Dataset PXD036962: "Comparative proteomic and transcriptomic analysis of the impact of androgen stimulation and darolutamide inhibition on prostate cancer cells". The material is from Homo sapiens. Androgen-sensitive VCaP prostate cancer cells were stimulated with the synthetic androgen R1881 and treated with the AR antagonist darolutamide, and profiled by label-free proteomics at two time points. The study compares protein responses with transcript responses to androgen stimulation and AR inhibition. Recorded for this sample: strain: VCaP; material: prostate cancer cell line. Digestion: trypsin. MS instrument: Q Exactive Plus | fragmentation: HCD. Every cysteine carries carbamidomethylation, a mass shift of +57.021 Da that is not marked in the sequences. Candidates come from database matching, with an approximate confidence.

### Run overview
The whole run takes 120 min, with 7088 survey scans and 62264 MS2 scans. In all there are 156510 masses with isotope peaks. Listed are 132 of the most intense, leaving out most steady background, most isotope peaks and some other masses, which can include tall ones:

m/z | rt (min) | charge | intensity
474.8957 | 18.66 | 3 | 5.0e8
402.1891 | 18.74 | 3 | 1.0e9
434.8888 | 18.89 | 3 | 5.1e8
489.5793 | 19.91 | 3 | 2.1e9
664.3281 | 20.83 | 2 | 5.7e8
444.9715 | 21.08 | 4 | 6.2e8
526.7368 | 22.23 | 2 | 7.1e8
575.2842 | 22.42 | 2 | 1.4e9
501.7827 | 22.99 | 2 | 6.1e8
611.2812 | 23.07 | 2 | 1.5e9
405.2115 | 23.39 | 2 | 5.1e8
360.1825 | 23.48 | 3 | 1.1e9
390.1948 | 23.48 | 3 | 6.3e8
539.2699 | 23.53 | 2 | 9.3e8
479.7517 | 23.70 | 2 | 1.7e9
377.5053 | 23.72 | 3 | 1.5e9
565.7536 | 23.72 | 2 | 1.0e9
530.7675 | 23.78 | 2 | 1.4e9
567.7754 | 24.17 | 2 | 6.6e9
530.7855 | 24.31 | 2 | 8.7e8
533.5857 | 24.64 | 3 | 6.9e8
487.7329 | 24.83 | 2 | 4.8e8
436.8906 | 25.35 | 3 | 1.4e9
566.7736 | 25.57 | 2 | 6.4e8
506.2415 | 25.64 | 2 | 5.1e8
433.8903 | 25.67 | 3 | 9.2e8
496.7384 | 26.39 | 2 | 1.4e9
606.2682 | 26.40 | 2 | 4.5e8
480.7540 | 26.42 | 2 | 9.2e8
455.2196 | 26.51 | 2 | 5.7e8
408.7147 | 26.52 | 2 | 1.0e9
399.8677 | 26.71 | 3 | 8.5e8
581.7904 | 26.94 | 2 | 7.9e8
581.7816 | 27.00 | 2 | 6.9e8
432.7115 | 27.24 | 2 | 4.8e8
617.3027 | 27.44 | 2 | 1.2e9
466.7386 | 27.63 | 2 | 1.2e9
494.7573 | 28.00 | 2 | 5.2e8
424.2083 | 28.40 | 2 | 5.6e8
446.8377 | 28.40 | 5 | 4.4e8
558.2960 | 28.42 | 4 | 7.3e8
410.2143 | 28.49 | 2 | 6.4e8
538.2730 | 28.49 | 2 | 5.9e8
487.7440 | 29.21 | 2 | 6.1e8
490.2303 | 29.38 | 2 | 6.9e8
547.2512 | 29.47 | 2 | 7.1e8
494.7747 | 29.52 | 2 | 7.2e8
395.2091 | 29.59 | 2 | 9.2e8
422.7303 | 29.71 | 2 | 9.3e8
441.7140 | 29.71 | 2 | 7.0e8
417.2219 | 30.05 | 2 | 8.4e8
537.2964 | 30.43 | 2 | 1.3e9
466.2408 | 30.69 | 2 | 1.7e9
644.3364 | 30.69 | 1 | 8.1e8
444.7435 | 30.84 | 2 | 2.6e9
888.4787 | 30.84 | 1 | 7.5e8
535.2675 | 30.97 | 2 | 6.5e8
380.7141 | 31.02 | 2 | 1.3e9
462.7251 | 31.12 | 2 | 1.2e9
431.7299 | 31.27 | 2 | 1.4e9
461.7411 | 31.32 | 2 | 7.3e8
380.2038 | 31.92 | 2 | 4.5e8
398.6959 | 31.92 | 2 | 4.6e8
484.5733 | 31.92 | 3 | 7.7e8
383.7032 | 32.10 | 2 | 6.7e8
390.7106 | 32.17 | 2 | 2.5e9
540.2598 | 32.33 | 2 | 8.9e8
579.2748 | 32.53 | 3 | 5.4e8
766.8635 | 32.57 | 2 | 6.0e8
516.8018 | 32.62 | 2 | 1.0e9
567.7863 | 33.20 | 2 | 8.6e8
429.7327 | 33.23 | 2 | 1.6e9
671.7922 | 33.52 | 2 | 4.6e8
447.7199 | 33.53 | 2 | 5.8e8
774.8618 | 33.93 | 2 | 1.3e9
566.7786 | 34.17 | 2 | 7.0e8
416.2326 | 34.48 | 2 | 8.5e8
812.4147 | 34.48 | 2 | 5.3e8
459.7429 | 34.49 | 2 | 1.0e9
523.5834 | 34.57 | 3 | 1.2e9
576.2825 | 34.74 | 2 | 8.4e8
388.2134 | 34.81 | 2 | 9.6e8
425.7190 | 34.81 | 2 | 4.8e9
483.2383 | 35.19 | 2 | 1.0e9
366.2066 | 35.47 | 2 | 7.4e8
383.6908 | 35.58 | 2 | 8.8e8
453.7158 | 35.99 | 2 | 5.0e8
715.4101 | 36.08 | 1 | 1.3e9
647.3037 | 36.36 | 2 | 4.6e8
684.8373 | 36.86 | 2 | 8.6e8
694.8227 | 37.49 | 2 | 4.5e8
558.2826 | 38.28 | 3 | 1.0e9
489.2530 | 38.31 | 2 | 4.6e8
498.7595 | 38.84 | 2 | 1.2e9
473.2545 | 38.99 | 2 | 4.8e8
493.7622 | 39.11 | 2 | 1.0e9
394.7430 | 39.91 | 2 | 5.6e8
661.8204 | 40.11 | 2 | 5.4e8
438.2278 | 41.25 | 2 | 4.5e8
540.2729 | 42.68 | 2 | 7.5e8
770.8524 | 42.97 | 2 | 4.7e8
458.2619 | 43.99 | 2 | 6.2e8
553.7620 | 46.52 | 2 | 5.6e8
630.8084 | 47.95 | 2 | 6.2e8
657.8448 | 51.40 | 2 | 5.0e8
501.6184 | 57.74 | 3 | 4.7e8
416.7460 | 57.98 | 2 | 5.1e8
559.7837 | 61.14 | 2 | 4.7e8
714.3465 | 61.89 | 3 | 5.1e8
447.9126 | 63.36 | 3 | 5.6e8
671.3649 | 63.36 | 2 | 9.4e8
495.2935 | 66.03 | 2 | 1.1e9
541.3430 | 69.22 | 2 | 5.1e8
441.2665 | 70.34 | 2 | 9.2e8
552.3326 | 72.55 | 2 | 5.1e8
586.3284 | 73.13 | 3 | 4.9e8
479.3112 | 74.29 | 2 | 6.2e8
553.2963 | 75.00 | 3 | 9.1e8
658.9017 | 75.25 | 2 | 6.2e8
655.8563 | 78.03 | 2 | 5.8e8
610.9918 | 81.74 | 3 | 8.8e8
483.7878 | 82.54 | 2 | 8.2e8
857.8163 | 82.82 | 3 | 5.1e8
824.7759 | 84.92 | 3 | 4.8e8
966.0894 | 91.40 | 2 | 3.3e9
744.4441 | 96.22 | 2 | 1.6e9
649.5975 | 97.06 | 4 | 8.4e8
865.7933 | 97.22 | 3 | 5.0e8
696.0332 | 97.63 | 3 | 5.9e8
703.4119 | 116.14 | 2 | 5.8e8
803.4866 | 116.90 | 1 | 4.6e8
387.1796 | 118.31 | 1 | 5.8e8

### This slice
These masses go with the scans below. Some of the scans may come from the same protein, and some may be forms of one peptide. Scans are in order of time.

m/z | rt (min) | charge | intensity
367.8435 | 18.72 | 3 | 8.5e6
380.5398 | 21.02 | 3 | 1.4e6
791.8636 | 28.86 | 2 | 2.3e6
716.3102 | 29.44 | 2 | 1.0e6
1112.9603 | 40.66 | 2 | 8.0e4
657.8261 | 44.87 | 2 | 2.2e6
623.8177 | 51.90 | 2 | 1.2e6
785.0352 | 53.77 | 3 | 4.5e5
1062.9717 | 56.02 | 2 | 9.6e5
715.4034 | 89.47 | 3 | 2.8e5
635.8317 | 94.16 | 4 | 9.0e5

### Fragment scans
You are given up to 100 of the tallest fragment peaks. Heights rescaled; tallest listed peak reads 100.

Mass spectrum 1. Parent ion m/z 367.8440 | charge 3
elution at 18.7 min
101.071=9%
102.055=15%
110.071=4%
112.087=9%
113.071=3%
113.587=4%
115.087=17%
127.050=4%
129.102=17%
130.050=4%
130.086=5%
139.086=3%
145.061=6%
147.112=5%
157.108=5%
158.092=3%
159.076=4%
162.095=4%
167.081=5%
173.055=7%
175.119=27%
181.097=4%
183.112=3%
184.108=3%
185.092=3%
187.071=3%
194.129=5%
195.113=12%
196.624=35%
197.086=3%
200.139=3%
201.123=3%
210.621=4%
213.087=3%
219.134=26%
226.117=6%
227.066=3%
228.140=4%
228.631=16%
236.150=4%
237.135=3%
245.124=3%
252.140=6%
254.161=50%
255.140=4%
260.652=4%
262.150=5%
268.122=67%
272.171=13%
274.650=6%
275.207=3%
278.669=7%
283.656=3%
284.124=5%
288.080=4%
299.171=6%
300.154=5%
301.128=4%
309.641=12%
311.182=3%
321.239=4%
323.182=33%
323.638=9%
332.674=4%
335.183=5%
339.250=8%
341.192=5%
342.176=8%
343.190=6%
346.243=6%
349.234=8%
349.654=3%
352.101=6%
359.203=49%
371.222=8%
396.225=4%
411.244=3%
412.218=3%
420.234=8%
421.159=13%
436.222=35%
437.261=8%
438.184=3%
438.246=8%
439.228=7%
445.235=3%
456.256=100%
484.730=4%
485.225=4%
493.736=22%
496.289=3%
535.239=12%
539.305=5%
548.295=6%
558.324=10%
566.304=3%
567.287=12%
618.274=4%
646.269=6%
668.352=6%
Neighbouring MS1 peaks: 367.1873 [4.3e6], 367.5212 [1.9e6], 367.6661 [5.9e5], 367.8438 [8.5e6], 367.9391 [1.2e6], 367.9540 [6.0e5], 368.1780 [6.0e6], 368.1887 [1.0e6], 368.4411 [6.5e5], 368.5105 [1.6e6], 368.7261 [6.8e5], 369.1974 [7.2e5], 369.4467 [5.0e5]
Ion assignments:
175.119,y1 +R
272.171,y2 +P
359.203,y3 +S
456.256,y4 +P
228.631,y4²⁺
646.269,b6
323.638,b6²⁺
157.108,y1-H2O
158.092,y1-NH3
254.161,y2-H2O
341.192,y3-H2O
342.176,y3-NH3
438.246,y4-H2O
439.228,y4-NH3
567.287,y5-H2O
102.055,a1
618.274,a6
284.124,internal GEP
112.087,R-NH3 immonium
Proposed peptides:
1) ESKDGEPSPR (70%)
Source protein: Protein DBF4 homolog B (DBF4B, Q8NFT6), if the peptide is right

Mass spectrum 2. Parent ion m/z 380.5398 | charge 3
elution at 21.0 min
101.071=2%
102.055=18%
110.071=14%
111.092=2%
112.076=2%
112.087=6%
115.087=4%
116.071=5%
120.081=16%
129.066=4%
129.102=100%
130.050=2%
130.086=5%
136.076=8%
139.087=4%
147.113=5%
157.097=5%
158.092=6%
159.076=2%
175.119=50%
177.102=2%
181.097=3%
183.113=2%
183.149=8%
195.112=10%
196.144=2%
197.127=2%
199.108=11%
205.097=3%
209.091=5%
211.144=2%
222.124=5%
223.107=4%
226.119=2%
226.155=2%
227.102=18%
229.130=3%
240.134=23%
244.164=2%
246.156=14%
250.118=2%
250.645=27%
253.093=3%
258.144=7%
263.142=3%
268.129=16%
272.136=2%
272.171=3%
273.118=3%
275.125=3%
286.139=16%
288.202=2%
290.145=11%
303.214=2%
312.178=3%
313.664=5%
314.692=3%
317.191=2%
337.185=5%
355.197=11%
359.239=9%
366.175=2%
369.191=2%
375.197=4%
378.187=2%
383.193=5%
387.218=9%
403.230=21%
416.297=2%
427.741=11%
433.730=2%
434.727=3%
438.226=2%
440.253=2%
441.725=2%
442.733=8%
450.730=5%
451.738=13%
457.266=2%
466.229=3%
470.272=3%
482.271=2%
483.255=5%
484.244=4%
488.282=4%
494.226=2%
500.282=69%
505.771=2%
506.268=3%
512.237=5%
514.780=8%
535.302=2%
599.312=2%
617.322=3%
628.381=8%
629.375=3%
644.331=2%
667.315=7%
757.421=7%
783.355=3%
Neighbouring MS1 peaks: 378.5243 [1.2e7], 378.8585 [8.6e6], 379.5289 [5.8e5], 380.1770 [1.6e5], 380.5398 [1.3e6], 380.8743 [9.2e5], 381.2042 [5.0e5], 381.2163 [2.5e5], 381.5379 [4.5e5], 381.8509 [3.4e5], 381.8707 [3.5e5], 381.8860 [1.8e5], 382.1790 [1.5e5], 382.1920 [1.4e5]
Ion assignments:
175.119,y1 +R
290.145,y2 +D
403.230,y3 +I
500.282,y4 +P
250.645,y4²⁺
628.381,y5 +K
314.692,y5²⁺
757.421,y6 +E
427.741,y7²⁺ +P
157.097,b1 +(+27.99)-K
286.139,b2 +E
383.193,b3 +P
512.237,b4 +E
369.191,b6²⁺ +KP
483.255,b8²⁺ +ID
158.092,y1-NH3
272.136,y2-H2O
273.118,y2-NH3
482.271,y4-H2O
268.129,b2-H2O
494.226,b4-H2O
129.102,a1
258.144,a2
355.197,a3
183.149,internal PI-CO
199.108,internal EP-CO
209.091,internal EP-H2O
211.144,internal PI
226.155,internal KP
227.102,internal EP
102.055,E immonium
112.087,R-NH3 immonium
Proposed peptides:
1) (+27.99)-KEPEKPIDR (35%)
Source protein: Histone deacetylase complex subunit SAP18 (SAP18, O00422), if the peptide is right

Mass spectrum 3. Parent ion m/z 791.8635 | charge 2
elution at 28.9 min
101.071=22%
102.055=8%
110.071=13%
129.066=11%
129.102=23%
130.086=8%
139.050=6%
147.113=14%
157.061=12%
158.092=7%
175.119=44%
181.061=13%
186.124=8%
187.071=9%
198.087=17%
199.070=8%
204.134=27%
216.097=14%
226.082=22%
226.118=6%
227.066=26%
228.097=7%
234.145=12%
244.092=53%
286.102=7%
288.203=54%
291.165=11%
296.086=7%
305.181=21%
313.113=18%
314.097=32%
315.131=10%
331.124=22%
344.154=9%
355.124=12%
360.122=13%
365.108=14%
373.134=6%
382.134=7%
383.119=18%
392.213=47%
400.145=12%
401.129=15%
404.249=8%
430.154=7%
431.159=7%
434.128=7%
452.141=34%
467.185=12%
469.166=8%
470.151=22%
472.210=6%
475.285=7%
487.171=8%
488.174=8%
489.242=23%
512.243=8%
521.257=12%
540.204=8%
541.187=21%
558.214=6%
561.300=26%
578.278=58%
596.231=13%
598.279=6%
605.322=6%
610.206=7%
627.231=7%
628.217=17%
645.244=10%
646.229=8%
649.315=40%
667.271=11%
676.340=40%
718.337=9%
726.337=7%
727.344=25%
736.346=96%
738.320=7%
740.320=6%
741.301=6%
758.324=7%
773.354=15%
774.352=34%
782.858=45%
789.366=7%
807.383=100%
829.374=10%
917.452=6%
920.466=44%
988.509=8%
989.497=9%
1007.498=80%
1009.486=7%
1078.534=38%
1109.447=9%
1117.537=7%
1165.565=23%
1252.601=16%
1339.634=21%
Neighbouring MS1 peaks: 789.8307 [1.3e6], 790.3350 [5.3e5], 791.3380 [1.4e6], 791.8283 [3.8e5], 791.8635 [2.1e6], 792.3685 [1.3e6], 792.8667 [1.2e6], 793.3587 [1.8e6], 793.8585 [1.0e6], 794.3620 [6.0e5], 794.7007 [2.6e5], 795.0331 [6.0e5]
Ion assignments:
147.113,y1 +K
204.134,y2 +G
305.181,y3 +T
392.213,y4 +S
521.257,y5 +E
578.278,y6 +G
649.315,y7 +A
736.346,y8 +S
807.383,y9 +A
920.466,y10 +L
1007.498,y11 +S
1078.534,y12 +A
1165.565,y13 +S
1252.601,y14 +S
1339.634,y15 +S
244.092,b2 +QD
331.124,b3 +S
129.102,y1-H2O
130.086,y1-NH3
186.124,y2-H2O
718.337,y8-H2O
789.366,y9-H2O
989.497,y11-H2O
226.082,b2-H2O
227.066,b2-NH3
313.113,b3-H2O
314.097,b3-NH3
400.145,b4-H2O
401.129,b4-NH3
558.214,b6-H2O
645.244,b7-H2O
646.229,b7-NH3
758.324,b8-H2O
829.374,b9-H2O
101.071,a1
216.097,a2
782.858,p-H2O²⁺
129.066,internal AG
187.071,internal GE
102.055,E immonium
Proposed peptides:
1) QDSSSASLASAGESTGK (99%)
Source protein: NK-tumor recognition protein (NKTR, P30414)

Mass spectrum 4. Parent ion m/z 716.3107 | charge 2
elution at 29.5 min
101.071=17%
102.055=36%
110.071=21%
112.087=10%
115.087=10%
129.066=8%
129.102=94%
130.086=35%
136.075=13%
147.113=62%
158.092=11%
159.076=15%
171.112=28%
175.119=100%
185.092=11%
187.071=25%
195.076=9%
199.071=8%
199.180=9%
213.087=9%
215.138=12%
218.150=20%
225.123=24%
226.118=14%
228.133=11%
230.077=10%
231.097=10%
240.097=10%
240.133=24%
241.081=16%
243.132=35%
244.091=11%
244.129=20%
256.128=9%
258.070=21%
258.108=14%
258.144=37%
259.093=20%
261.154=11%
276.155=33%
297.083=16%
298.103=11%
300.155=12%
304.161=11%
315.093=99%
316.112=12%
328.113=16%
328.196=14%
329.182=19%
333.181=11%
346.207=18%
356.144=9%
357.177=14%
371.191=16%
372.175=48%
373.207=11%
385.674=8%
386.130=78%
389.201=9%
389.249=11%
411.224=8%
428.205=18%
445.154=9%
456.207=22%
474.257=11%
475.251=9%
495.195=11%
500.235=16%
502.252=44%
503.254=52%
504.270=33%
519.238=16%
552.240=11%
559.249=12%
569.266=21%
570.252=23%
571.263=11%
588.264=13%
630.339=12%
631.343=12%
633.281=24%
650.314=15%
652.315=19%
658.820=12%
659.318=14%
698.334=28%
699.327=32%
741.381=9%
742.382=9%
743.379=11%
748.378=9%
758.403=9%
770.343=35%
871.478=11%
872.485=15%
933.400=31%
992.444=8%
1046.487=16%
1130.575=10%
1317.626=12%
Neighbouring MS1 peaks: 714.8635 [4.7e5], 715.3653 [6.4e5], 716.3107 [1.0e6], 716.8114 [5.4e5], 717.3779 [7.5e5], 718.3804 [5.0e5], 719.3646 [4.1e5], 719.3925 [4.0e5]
Ion assignments:
147.113,y1 +K
276.155,y2 +E
519.238,y4 +NE
633.281,y5 +N
770.343,y6 +H
385.674,y6²⁺
933.400,y7 +Y
1046.487,y8 +L
258.070,b2 +(+27.99)-ND
315.093,b3 +G
386.130,b4 +A
129.102,y1-H2O
130.086,y1-NH3
258.144,y2-H2O
297.083,b3-H2O
230.077,a2
244.091,internal DGA
357.177,internal DGAL
495.195,internal HNNE
102.055,E immonium
110.071,H immonium
136.075,Y immonium
Proposed peptides:
1) (+27.99)-NDGALYHNNEEK (90%)
Source protein: SPRY domain-containing protein 7 (SPRYD7, Q5W111)

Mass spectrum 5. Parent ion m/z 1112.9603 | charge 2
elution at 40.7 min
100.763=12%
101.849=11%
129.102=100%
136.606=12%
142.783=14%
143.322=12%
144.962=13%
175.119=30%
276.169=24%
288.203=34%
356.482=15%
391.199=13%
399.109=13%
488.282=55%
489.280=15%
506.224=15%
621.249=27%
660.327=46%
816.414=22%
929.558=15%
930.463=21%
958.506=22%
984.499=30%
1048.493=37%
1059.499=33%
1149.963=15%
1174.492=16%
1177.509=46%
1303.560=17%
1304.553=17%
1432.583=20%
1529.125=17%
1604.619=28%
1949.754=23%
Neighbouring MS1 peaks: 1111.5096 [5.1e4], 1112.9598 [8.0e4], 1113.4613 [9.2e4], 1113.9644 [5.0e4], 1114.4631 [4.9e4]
Ion assignments:
175.119,y1 +R
288.203,y2 +L
488.282,y4 +AE
660.327,y6 +GD
816.414,y8 +GV
930.463,y9 +N
1059.499,y10 +E
1303.560,y12 +ED
1949.754,y18
276.169,b2 +FK
391.199,b3 +D
506.224,b4 +D
621.249,b5 +D
1604.619,b15-H2O
1304.553,y12 M+1
Proposed peptides:
1) FKDDDGDEEDENGVGDAELR (99%)
Source protein: Zinc finger CCHC domain-containing protein 8 (ZCCHC8, Q6NZY4)

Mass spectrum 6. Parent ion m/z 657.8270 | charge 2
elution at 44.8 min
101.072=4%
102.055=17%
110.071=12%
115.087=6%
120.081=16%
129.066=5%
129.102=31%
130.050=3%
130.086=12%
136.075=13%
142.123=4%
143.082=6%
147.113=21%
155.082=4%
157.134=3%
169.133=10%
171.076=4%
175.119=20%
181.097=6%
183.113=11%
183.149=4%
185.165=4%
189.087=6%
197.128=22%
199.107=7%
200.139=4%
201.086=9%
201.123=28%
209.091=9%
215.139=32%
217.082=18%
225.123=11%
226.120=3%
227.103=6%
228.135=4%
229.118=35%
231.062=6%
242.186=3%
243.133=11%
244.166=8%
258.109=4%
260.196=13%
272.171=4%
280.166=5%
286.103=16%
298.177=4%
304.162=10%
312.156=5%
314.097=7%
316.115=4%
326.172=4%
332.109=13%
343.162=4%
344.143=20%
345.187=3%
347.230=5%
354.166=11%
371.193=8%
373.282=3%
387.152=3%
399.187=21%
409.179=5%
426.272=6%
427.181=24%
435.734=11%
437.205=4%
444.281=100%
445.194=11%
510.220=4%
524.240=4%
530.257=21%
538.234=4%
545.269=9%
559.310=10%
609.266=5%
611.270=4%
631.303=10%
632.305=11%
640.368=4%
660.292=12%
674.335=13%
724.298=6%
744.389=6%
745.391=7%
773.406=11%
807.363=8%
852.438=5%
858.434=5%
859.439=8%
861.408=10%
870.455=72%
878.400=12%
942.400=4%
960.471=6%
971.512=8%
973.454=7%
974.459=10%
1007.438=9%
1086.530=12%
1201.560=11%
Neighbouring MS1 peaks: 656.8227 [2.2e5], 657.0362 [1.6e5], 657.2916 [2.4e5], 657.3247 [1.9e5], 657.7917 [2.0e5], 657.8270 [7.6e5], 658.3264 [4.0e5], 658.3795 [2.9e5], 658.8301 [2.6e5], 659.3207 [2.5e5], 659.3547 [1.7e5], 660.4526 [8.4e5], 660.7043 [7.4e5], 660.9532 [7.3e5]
Ion assignments:
147.113,y1 +K
260.196,y2 +L
347.230,y3 +S
444.281,y4 +P
559.310,y5 +D
674.335,y6 +D
773.406,y7 +V
870.455,y8 +P
435.734,y8²⁺
971.512,y9 +T
1086.530,y10 +D
1201.560,y11 +D
229.118,b2 +ID
344.143,b3 +D
445.194,b4 +T
129.102,y1-H2O
130.086,y1-NH3
242.186,y2-H2O
426.272,y4-H2O
852.438,y8-H2O
427.181,b4-H2O
524.240,b5-H2O
201.123,a2
280.166,internal TPV-H2O
298.177,internal TPV
312.156,internal PVD
314.097,internal DDT-H2O
332.109,internal DDT
611.270,internal PVDDPS
Proposed peptides:
1) IDDTPVDDPSLK (99%)
Source protein: F-box/LRR-repeat protein 3 (FBXL3, Q9UKT7)

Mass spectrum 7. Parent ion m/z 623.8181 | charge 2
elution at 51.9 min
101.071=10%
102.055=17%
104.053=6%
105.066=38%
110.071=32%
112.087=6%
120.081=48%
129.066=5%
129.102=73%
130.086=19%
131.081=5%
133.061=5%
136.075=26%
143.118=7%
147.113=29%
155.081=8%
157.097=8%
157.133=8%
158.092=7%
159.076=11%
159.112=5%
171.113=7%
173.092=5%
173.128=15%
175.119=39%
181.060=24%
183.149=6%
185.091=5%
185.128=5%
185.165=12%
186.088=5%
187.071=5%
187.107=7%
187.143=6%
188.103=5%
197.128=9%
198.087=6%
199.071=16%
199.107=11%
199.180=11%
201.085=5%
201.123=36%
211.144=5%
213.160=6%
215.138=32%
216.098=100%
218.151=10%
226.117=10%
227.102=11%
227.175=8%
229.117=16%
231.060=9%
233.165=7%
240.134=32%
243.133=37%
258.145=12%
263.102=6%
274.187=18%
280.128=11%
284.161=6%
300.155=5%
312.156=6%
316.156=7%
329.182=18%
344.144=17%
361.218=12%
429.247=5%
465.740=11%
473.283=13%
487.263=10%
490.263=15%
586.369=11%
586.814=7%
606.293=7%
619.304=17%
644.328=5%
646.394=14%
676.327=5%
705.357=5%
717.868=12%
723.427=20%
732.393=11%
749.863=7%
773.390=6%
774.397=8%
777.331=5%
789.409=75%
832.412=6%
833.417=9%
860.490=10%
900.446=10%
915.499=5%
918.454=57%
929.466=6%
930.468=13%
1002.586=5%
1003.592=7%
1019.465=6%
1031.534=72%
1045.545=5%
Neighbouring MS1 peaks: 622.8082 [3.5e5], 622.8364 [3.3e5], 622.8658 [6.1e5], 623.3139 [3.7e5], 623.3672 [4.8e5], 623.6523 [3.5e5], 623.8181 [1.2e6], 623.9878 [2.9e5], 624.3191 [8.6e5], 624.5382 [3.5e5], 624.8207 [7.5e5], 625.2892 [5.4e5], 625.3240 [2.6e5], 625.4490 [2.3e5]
Ion assignments:
175.119,y1 +R
274.187,y2 +V
361.218,y3 +S
490.263,y4 +E
619.304,y5 +E
732.393,y6 +L
789.409,y7 +G
918.454,y8 +E
1031.534,y9 +L
216.098,b2 +SQ
329.182,b3 +L
158.092,y1-NH3
900.446,y8-H2O
198.087,b2-H2O
199.071,b2-NH3
312.156,b3-NH3
188.103,a2
300.155,internal LEG
101.071,Q immonium
102.055,E immonium
112.087,R-NH3 immonium
Proposed peptides:
1) SQLEGLEESVR (99%)
Source protein: Plexin-B2 (PLXNB2, O15031)

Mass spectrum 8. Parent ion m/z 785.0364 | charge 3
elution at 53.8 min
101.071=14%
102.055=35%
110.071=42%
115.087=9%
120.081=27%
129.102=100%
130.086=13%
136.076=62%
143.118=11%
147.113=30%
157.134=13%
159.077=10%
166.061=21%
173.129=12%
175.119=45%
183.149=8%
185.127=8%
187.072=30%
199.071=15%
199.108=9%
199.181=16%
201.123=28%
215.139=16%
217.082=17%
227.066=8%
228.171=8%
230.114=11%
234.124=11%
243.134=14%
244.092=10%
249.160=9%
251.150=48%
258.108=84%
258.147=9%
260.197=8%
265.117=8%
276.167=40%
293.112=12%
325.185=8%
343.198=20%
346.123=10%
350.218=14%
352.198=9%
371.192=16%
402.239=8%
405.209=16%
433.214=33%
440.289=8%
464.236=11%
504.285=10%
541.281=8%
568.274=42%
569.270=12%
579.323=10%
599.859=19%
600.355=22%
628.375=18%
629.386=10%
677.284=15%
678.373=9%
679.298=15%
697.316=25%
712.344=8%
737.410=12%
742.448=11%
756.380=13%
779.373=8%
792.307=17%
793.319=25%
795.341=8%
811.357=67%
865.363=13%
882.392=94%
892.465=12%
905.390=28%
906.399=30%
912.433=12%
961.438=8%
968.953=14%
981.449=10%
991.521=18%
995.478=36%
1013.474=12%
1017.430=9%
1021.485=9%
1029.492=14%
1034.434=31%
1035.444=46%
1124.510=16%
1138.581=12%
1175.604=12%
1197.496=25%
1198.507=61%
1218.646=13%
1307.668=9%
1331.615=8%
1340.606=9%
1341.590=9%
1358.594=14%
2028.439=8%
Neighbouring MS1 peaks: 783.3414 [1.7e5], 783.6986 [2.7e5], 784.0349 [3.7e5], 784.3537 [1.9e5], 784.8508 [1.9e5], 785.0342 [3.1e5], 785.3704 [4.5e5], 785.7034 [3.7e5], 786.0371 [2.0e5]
Ion assignments:
175.119,y1 +R
276.167,y2 +T
405.209,y3 +E
568.274,y4 +Y
697.316,y5 +E
811.357,y6 +N
882.392,y7 +A
995.478,y8 +L
1124.510,y9 +E
1340.606,y11 +SE
228.171,b2 +VK
343.198,b3 +N(+0.98)
756.380,b7
1013.474,b10 +AGE
1358.594,b13 +SEE
679.298,y5-H2O
865.363,y7-NH3
325.185,b3-H2O
1341.590,b13-NH3
258.108,internal AGE
346.123,internal ESE
102.055,E immonium
136.076,Y immonium
Proposed peptides:
1) VKN(+0.98)DINAAGESEELANEYETR (80%)
2) VKNDIN(+0.98)AAGESEELANEYETR (20%)
Source protein: Transient receptor potential cation channel subfamily M member 8 (TRPM8, Q7Z2W7)

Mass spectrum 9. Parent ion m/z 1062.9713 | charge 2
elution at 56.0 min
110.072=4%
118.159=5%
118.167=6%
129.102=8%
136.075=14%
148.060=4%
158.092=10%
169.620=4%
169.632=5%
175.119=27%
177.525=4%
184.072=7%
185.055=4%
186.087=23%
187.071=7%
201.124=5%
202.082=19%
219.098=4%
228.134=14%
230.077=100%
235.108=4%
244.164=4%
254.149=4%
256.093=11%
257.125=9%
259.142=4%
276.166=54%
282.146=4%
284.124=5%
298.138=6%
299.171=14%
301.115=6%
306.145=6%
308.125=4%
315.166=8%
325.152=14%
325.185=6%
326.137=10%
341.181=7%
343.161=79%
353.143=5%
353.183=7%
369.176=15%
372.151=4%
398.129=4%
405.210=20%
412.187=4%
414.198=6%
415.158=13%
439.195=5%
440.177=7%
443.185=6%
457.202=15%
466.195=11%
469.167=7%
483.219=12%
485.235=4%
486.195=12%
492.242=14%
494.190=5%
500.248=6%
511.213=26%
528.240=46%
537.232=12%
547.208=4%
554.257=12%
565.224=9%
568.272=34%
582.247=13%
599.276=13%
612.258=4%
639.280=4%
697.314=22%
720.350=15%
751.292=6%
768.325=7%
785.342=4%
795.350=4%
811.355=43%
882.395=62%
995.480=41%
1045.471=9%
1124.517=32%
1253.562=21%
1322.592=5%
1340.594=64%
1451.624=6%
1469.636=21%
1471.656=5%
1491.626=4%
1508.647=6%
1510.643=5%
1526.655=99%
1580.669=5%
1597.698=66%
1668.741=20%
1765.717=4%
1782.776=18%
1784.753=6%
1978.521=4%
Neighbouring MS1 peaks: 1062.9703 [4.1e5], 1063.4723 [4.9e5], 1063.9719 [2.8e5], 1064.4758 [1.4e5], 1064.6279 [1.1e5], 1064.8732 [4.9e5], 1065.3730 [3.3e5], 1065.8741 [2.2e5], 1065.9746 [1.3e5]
Ion assignments:
175.119,y1 +R
276.166,y2 +T
405.210,y3 +E
568.272,y4 +Y
697.314,y5 +E
811.355,y6 +N
882.395,y7 +A
995.480,y8 +L
1124.517,y9 +E
1253.562,y10 +E
1340.594,y11 +S
1469.636,y12 +E
1526.655,y13 +G
1597.698,y14 +A
1668.741,y15 +A
1782.776,y16 +N
230.077,b2 +ND
343.161,b3 +I
457.202,b4 +N
528.240,b5 +A
599.276,b6 +A
785.342,b8 +GE
158.092,y1-NH3
259.142,y2-NH3
1322.592,y11-H2O
1451.624,y12-H2O
1508.647,y13-H2O
1580.669,y14-NH3
325.152,b3-H2O
326.137,b3-NH3
439.195,b4-H2O
440.177,b4-NH3
511.213,b5-NH3
582.247,b6-NH3
202.082,a2
315.166,a3
500.248,a5
186.087,internal NA
187.071,internal GE
228.134,internal IN
257.125,internal NAA
299.171,internal INA
414.198,internal DINA
136.075,Y immonium
Proposed peptides:
1) NDINAAGESEELANEYETR (99%)
Source protein: Transient receptor potential cation channel subfamily M member 8 (TRPM8, Q7Z2W7)

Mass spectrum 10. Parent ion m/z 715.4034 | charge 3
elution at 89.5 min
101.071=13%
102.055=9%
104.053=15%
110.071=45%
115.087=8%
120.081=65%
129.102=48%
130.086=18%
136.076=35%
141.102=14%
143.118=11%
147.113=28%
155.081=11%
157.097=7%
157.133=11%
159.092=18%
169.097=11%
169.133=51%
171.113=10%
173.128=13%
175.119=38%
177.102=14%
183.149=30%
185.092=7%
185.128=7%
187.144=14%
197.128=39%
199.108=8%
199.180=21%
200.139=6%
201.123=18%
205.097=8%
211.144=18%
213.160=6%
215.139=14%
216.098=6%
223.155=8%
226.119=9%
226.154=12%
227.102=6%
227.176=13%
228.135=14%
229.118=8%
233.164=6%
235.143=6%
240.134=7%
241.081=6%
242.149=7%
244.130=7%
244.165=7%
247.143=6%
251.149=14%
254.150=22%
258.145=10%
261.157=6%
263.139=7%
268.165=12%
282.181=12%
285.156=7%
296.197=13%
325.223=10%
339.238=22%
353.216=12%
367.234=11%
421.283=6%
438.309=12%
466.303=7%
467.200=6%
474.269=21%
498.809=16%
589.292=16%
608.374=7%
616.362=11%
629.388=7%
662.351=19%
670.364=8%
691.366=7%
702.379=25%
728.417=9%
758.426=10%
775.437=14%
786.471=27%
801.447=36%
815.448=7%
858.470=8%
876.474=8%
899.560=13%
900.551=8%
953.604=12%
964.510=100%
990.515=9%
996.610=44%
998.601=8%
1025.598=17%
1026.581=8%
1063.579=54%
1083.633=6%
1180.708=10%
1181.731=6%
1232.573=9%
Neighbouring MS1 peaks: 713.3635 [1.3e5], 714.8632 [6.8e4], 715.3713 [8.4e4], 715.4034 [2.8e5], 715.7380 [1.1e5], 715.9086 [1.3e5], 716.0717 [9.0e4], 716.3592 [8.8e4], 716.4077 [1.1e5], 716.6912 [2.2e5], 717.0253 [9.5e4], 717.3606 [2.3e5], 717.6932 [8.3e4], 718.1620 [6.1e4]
Ion assignments:
147.113,y1 +K
616.362,y5
786.471,y7 +AV
899.560,y8 +L
996.610,y9 +P
498.809,y9²⁺
1083.633,y10 +S
244.130,b2 +KD
662.351,b6
775.437,b7 +L
876.474,b8 +T
990.515,b9 +N
129.102,y1-H2O
130.086,y1-NH3
258.145,y2-H2O
226.119,b2-H2O
227.102,b2-NH3
858.470,b8-H2O
282.181,internal PLA
285.156,internal AVN
608.374,internal PLAVNL
102.055,E immonium
120.081,F immonium
Proposed peptides:
1) KDFASILTNASPLAVNLLEK (99%)
Source protein: Mitogen-activated protein kinase 12 (MAPK12, P53778)

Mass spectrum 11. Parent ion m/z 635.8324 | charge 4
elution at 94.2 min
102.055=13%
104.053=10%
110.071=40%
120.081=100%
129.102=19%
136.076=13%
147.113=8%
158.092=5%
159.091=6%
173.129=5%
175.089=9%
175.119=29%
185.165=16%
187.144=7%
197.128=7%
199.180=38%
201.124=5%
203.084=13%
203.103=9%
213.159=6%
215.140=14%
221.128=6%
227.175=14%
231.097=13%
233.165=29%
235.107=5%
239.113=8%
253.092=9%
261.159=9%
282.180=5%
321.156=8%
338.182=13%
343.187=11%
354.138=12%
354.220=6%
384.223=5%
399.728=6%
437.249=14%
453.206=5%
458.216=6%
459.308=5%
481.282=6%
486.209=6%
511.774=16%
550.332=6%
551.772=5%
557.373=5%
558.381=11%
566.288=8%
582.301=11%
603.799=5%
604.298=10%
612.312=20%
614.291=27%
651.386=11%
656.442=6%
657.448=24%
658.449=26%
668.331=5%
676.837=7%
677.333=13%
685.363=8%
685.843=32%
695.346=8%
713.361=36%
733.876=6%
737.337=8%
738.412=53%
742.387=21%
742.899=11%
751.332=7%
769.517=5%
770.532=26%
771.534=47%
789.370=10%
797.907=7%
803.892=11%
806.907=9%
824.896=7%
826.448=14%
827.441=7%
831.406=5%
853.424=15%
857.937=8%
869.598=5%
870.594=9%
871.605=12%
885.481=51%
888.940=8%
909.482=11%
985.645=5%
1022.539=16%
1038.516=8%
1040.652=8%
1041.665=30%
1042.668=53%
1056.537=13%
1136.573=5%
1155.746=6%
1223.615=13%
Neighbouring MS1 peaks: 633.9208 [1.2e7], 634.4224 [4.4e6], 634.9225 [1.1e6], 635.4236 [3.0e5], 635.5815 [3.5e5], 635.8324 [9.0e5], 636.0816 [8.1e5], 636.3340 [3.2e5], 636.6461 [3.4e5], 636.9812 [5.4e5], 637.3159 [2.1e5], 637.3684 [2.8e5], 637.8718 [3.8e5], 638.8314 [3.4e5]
Ion assignments:
175.119,y1 +R
338.182,y2 +Y
437.249,y3 +V
550.332,y4 +L
651.386,y5 +T
738.412,y6 +S
885.481,y7 +F
1022.539,y8 +H
511.774,y8²⁺
1136.573,y9 +N
1223.615,y10 +S
612.312,y10²⁺
685.843,y11²⁺ +F
742.387,y12²⁺ +L
806.907,y13²⁺ +E
261.159,b2 +FL
614.291,b5 +THD
713.361,b6 +V
826.448,b7 +L
1056.537,b9 +TE
158.092,y1-NH3
321.156,y2-NH3
603.799,y10-NH3²⁺
676.837,y11-H2O²⁺
677.333,y11-NH3²⁺
733.876,y12-NH3²⁺
797.907,y13-H2O²⁺
695.346,b6-H2O
909.482,b8-H2O
1038.516,b9-H2O
233.165,a2
685.363,a6
185.165,internal VL-CO
187.144,internal LT-CO
197.128,internal LT-H2O
203.103,internal TE-CO
213.159,internal VL
215.140,internal LT
231.097,internal TE
235.107,internal FS
239.113,internal TH
253.092,internal HD
354.138,internal THD
453.206,internal THDV
486.209,internal FSNH
102.055,E immonium
110.071,H immonium
120.081,F immonium
136.076,Y immonium
604.298,y10-NH3²⁺ M+1
Proposed peptides:
1) FLTHDVLTELFSNHFSTLVYR via the M+1 peak (99%)
Source protein: Transient receptor potential cation channel subfamily M member 8 (TRPM8, Q7Z2W7)

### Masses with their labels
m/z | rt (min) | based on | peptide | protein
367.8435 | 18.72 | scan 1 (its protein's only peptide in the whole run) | ESKDGEPSPR (uncertain) | DBF4B, if the peptide is right (rests on one peptide)
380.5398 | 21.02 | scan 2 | (+27.99)-KEPEKPIDR (only a guess) | SAP18, if the peptide is right
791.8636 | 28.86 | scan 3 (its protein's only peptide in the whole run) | QDSSSASLASAGESTGK | NKTR (rests on one peptide)
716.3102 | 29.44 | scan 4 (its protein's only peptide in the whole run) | (+27.99)-NDGALYHNNEEK | SPRYD7 (rests on one peptide)
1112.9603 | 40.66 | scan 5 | FKDDDGDEEDENGVGDAELR | ZCCHC8
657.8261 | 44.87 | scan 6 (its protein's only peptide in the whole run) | IDDTPVDDPSLK | FBXL3 (rests on one peptide)
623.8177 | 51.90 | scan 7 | SQLEGLEESVR | PLXNB2
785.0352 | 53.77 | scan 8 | VKN(+0.98)DINAAGESEELANEYETR (site uncertain) | TRPM8
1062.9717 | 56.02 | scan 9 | NDINAAGESEELANEYETR | TRPM8
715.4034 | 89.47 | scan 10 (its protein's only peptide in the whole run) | KDFASILTNASPLAVNLLEK | MAPK12 (rests on one peptide)
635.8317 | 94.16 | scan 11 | FLTHDVLTELFSNHFSTLVYR via the M+1 peak | TRPM8

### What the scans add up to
- Scans 8, 9 and 11: 3 peptides of Transient receptor potential cation channel subfamily M member 8 (TRPM8, Q7Z2W7). These scans cover residues 487-507 and 604-624 of its 1104 residues.